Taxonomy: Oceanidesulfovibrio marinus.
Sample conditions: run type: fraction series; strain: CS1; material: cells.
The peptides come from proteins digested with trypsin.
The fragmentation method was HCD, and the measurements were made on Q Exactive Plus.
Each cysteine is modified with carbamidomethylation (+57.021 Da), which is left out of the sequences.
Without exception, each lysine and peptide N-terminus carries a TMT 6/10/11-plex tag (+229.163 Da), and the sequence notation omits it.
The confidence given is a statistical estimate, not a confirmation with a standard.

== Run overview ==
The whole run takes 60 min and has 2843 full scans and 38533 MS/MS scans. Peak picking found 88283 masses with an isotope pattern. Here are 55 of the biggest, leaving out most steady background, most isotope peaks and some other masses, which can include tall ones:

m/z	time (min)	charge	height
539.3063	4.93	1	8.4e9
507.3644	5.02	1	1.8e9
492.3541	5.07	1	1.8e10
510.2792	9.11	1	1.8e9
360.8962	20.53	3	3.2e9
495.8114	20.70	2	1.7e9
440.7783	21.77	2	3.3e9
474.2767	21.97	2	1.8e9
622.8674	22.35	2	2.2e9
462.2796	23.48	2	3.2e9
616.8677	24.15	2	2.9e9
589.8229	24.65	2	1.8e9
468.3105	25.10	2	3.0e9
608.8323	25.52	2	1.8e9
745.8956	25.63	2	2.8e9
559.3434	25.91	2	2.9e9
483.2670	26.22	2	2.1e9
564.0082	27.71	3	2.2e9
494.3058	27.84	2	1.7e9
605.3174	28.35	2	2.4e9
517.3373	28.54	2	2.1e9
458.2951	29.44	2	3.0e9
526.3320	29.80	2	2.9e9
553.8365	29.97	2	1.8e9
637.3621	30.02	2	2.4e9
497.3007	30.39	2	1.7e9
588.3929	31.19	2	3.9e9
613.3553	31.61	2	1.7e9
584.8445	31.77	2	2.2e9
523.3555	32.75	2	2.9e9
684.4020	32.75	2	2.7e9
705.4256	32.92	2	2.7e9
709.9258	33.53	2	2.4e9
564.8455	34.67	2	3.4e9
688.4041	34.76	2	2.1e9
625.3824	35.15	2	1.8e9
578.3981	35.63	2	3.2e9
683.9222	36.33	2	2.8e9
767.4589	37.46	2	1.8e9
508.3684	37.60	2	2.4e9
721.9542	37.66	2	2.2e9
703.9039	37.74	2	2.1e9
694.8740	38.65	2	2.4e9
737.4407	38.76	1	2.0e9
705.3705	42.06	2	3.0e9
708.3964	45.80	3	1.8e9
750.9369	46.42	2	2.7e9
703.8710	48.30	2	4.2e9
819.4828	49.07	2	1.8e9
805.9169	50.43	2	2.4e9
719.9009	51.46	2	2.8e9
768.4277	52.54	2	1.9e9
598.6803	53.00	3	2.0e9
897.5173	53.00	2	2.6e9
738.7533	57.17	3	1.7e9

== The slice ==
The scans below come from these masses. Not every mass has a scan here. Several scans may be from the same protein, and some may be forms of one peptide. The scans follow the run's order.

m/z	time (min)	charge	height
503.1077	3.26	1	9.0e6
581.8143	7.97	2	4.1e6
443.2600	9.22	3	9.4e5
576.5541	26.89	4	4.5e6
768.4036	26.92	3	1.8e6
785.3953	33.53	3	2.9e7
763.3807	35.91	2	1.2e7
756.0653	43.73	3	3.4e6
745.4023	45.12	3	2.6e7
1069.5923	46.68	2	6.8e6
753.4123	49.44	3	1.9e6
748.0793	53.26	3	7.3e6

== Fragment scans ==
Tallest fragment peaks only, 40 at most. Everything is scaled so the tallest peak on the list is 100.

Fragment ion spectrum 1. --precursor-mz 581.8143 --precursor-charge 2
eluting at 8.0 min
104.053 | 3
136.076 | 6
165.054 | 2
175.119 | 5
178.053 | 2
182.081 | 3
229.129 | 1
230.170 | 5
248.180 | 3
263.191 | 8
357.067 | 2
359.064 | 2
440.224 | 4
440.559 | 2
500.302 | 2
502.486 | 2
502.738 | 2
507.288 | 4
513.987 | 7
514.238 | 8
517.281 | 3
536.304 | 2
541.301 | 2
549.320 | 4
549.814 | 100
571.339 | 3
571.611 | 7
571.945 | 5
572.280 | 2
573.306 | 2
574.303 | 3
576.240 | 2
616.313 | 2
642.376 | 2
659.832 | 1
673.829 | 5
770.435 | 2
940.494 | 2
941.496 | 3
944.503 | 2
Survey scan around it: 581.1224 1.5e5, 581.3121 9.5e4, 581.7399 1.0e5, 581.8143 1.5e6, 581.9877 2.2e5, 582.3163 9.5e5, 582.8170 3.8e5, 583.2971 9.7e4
Assigned peaks:
549.814	precursor-CH4SO++
175.119	y1
230.170	tag ion
104.053	M immonium
571.339	b4
642.376	b5
770.435	b6
500.302	b3
229.129	y2-NH3
Possible peptides:
1. GNVAAQM(ox)AR, probable, 90%

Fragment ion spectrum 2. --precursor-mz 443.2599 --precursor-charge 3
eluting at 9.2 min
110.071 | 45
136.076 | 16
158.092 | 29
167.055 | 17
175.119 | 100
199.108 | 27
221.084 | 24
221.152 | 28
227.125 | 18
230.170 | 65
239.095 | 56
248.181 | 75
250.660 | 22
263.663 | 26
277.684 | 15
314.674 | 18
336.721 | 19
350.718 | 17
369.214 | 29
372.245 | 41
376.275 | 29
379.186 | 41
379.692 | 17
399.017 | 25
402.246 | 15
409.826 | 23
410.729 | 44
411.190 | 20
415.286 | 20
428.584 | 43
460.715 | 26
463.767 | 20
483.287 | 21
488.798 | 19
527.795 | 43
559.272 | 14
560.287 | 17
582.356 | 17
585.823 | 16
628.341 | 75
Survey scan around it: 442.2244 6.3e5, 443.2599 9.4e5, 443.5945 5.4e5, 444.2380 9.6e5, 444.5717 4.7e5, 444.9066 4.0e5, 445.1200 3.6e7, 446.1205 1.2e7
Assigned peaks:
175.119	y1
628.341	y5
230.170	tag ion
527.795	b7++
158.092	y1-NH3
250.660	b2++
483.287	b2-NH3
463.767	b6++
314.674	y5++
582.356	b3-NH3
350.718	b4++
402.246	y3
Possible peptides:
1. RNVTPEQVR, secure, 99%

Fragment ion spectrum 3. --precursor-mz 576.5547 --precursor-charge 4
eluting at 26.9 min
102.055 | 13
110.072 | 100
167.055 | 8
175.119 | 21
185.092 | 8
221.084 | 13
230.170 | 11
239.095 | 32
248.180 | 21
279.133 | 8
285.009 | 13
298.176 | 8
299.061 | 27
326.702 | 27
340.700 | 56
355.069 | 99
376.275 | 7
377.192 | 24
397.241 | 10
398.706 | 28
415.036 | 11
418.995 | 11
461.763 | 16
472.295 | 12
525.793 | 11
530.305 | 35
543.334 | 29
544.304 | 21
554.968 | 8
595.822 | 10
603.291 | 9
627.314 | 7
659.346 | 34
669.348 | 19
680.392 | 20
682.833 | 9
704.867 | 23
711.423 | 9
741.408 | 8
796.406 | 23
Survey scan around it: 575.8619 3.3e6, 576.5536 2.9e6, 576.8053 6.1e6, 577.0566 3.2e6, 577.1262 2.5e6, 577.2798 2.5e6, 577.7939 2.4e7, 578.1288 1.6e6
Assigned peaks:
110.072	H immonium
340.700	b4++
530.305	y5
659.346	y6
543.334	b3
398.706	y7++
704.867	b11++
796.406	y7
175.119	y1
680.392	b4
669.348	b10++
461.763	b6++
102.055	E immonium
472.295	b2
230.170	tag ion
525.793	b7++
397.241	b5++
595.822	b9-H2O++
682.833	y13-NH3++
627.314	y12++
Possible peptides:
1. LEAHLEQGTEAVHEGLANR, secure, 99%

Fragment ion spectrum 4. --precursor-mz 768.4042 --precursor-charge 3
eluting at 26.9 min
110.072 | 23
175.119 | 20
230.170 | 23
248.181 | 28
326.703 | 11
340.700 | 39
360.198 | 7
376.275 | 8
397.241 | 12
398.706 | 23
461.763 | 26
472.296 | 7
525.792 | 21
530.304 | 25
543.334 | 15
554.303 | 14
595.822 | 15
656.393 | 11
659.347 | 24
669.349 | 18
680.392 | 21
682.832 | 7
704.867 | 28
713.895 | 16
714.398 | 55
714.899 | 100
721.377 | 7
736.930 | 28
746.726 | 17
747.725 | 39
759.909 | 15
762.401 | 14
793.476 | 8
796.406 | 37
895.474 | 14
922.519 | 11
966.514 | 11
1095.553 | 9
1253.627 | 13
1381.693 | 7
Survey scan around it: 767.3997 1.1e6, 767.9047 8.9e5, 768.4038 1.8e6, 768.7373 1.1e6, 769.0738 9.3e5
Same neutral mass as scan 3, in a different charge state and at about the same time. Shared peaks include that scan's b7++, b10++, b11++, y1, y5, y6, y7 and y7++.
Assigned peaks:
340.700	b4++
796.406	y7
704.867	b11++
461.763	b6++
530.304	y5
659.347	y6
398.706	y7++
110.072	H immonium
230.170	tag ion
525.792	b7++
680.392	b4
175.119	y1
669.349	b10++
543.334	b3
595.822	b9-H2O++
554.303	b8++
762.401	precursor-H2O+++
895.474	y8
1253.627	y12
397.241	b5++
966.514	y9
922.519	b6
1095.553	y10
793.476	b5
682.832	y13-NH3++
360.198	y3
472.296	b2
1381.693	y13
Possible peptides:
1. LEAHLEQGTEAVHEGLANR, secure, 99%

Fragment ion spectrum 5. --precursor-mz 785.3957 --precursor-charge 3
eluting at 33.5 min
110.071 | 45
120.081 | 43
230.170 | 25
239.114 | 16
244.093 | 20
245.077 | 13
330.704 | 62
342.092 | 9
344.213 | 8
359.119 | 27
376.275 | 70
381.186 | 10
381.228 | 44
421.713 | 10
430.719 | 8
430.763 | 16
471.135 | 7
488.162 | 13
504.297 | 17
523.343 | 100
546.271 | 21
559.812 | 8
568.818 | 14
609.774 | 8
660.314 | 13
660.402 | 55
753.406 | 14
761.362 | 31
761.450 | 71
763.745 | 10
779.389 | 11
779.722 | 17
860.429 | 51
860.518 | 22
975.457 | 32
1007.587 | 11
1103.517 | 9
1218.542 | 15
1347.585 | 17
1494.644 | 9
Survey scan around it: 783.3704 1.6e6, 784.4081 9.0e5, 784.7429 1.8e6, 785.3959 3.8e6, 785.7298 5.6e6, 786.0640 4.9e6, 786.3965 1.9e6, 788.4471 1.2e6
Assigned peaks:
523.343	y2
761.450	y4
376.275	y1
330.704	y3++
660.402	y3
860.429	b6
110.071	H immonium
381.228	y4++
120.081	F immonium
975.457	b7
761.362	b5
359.119	int(DQD)
230.170	tag ion
860.518	y5
546.271	b3
244.093	int(DQ)
779.722	precursor-NH3+++
1347.585	b10
504.297	y6++
430.763	y5++
239.114	int(TH)
1218.542	b9
568.818	y7++
245.077	int(DE)
660.314	b4
488.162	int(DQDE)
779.389	precursor-H2O+++
1007.587	y6
1103.517	b8
1494.644	b11
344.213	b1
559.812	y7-H2O++
Possible peptides:
1. NSDNTVDQDEFVTHFK, secure, 99%

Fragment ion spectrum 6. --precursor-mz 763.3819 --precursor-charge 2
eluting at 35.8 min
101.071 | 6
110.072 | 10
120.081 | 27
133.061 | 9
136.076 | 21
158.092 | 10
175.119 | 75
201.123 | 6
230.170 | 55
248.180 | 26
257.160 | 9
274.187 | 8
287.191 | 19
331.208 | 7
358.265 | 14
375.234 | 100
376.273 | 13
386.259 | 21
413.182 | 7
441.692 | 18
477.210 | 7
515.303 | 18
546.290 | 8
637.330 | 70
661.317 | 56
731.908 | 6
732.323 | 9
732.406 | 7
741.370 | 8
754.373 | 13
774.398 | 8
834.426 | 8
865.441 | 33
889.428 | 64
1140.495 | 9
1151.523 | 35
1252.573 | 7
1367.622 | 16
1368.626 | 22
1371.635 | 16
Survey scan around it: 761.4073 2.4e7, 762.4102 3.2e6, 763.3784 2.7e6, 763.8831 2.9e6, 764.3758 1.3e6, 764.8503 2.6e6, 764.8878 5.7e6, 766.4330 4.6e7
Assigned peaks:
375.234	y3
175.119	y1
637.330	y5
889.428	b6
661.317	b4
230.170	tag ion
1151.523	b8
865.441	y7
120.081	F immonium
386.259	b2
287.191	b1
358.265	a2
754.373	precursor-H2O++
158.092	y1-NH3
257.160	y2-NH3
1140.495	y9
774.398	b5
274.187	y2
546.290	b3
1252.573	b9
201.123	int(TV)
Possible peptides:
1. GVCDLDFDTVR, secure, 99%

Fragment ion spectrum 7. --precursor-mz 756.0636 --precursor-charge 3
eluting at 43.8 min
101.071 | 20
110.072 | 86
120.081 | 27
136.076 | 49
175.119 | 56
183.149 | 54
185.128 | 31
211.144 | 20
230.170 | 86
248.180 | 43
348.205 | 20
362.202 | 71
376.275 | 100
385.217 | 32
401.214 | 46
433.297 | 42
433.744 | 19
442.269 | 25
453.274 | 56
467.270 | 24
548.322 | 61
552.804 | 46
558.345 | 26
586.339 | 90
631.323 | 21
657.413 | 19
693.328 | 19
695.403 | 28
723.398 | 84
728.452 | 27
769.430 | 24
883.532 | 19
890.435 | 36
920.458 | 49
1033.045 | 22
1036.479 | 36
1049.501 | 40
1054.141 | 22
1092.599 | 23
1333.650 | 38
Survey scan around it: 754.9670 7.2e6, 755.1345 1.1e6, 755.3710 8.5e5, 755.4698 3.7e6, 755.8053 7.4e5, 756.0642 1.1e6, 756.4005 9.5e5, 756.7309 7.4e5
Assigned peaks:
586.339	b4
110.072	H immonium
230.170	tag ion
723.398	b5
362.202	b5++
175.119	y1
920.458	y9
552.804	b9++
1049.501	y10
1333.650	y13
695.403	a5
558.345	a4
467.270	b7++
348.205	int(LHP)
693.328	y6
Possible peptides:
1. DAGLHPIGNLEGGIAAW(diox)TGR, outside chance, 35%

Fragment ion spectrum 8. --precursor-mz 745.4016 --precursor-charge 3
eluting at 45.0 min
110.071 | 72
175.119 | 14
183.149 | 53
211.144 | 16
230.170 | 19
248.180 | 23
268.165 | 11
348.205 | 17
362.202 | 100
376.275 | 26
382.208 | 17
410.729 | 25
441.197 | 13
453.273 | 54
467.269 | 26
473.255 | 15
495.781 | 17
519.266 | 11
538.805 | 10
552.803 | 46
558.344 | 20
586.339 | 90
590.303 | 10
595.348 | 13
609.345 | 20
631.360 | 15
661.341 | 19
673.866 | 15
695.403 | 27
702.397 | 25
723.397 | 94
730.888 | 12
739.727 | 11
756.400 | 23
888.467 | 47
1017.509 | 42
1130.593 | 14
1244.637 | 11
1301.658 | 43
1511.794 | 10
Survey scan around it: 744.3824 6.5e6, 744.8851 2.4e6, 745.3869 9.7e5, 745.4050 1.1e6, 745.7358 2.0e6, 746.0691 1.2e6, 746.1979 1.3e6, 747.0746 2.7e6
Assigned peaks:
362.202	b5++
723.397	b5
586.339	b4
110.071	H immonium
183.149	int(PI-CO)
888.467	y9
552.803	b9++
1301.658	y13
1017.509	y10
695.403	a5
467.269	b7++
410.729	b6++
756.400	y15++
558.344	a4
609.345	b10++
230.170	tag ion
661.341	y6
382.208	int(PIGN)
348.205	int(LHP)
495.781	b8++
211.144	int(PI)
473.255	b3
673.866	b11++
175.119	y1
1130.593	y11
730.888	b13++
739.727	precursor-NH3+++
268.165	int(PIG)
519.266	y4
1244.637	y12
1511.794	y15
590.303	y5
Possible peptides:
1. DAGLHPIGNLEGGIAAWTGR, secure, 99%

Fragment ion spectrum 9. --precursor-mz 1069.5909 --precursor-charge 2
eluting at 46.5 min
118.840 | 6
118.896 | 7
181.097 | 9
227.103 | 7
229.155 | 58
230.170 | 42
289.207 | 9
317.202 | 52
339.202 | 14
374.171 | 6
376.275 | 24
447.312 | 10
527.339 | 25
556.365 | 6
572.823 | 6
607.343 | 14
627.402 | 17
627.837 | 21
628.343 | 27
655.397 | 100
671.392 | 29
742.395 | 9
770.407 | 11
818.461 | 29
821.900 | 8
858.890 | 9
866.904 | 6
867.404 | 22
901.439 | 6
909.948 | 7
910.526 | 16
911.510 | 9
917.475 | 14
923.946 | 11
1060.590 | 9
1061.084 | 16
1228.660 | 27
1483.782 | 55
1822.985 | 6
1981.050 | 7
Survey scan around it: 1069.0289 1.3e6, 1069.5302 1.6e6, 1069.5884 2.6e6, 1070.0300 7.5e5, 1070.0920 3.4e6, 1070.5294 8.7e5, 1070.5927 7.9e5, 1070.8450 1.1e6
Assigned peaks:
655.397	b4
1483.782	y11
317.202	b1
230.170	tag ion
1228.660	y8
527.339	b3
376.275	y1
627.402	a4
1061.084	precursor-NH3++
910.526	b7
917.475	y5
607.343	y3
339.202	int(PLQ)
770.407	y4
447.312	y2
742.395	y11++
289.207	a1
1060.590	precursor-H2O++
Possible peptides:
1. SPLQPGTPTIFYCAK, secure, 99%

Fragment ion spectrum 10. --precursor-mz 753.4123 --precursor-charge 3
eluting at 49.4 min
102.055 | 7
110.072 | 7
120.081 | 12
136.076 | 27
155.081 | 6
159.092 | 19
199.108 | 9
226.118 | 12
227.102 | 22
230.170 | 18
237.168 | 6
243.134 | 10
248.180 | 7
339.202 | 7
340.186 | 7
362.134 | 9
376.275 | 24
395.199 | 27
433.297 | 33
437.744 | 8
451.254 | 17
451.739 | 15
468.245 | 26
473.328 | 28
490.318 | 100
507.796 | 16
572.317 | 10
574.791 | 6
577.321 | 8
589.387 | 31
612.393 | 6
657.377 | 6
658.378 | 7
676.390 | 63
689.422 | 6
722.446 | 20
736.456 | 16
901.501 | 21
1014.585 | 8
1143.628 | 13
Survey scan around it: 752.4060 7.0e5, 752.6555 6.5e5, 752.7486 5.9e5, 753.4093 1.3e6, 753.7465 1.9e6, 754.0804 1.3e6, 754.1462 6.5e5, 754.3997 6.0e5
Assigned peaks:
490.318	y3
676.390	b4
433.297	y2
589.387	y4
136.076	Y immonium
468.245	int(PGALE)
376.275	y1
901.501	b7
230.170	tag ion
736.456	y5
1143.628	b9
226.118	int(PGA)
120.081	F immonium
243.134	int(LE)
1014.585	b8
577.321	b3
658.378	b4-H2O
102.055	E immonium
339.202	int(PGAL)
155.081	int(PG)
612.393	b4-CH4SO
Possible peptides:
1. M(ox)VTVPGALEYSEFVGGK, secure, 99%

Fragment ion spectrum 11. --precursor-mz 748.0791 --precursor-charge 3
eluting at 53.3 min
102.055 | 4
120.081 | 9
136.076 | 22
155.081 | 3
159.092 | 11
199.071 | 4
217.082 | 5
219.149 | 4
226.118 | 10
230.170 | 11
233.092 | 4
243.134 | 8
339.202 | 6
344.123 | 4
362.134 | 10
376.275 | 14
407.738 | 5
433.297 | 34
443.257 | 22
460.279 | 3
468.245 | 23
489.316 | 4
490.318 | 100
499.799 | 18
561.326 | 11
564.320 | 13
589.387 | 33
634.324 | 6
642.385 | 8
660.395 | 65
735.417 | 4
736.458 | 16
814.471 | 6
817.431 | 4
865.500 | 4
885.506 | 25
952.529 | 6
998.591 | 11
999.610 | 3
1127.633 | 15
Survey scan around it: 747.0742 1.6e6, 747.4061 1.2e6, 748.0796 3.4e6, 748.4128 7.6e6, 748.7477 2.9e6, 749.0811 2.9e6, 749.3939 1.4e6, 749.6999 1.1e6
Relative to scan 10, the neutral mass is about 16.00 Da lighter. The peaks in common include scan 10's y1, y2, y3, y4 and y5. Moved by the same mass: that scan's b3 to 561.326, b4 to 660.395, b7 to 885.506, b8 to 998.591, b9 to 1127.633.
Assigned peaks:
490.318	y3
660.395	b4
433.297	y2
589.387	y4
885.506	b7
468.245	int(PGALE)
136.076	Y immonium
736.458	y5
1127.633	b9
376.275	y1
230.170	tag ion
998.591	b8
561.326	b3
226.118	int(PGA)
120.081	F immonium
243.134	int(LE)
642.385	b4-H2O
814.471	b6
339.202	int(PGAL)
952.529	y7
217.082	int(SE)
865.500	y6
102.055	E immonium
199.071	int(SE-H2O)
460.279	b2
155.081	int(PG)
Possible peptides:
1. MVTVPGALEYSEFVGGK, secure, 99%

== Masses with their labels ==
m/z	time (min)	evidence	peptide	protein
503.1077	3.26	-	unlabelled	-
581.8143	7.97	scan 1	GNVAAQM(ox)AR	Sulfurtransferase (A0A6P1ZP91)
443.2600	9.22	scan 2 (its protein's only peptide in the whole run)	RNVTPEQVR	trpF (rests on one peptide)
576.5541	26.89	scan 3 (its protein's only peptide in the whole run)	LEAHLEQGTEAVHEGLANR	Uncharacterized protein (A0A6P1ZHR1) (rests on one peptide)
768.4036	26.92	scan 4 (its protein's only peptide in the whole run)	LEAHLEQGTEAVHEGLANR	Uncharacterized protein (A0A6P1ZHR1) (rests on one peptide)
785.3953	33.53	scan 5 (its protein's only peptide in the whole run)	NSDNTVDQDEFVTHFK	Calcium-binding protein (A0A6P1ZFR4) (rests on one peptide)
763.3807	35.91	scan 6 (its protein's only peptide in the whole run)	GVCDLDFDTVR	Undecaprenyl/decaprenyl-phosphate alpha-N-acetylglucosaminyl 1-phosphate transferase (A0A6P1ZLY2) (rests on one peptide)
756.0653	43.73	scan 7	DAGLHPIGNLEGGIAAW(diox)TGR (only a guess)	Sulfurtransferase (A0A6P1ZP91), if the peptide is right
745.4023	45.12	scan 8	DAGLHPIGNLEGGIAAWTGR	Sulfurtransferase (A0A6P1ZP91)
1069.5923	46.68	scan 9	SPLQPGTPTIFYCAK	Sulfurtransferase (A0A6P1ZP91)
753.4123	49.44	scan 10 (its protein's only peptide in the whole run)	M(ox)VTVPGALEYSEFVGGK	trkA (rests on one peptide)
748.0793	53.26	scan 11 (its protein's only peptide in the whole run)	MVTVPGALEYSEFVGGK	trkA (rests on one peptide)

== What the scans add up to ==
- Scans 1, 8 and 9: 3 peptides of Sulfurtransferase (DQK91_03930, A0A6P1ZP91). These scans cover residues 63-77 and 81-109 of its 313 residues. Scan 7 may belong here too.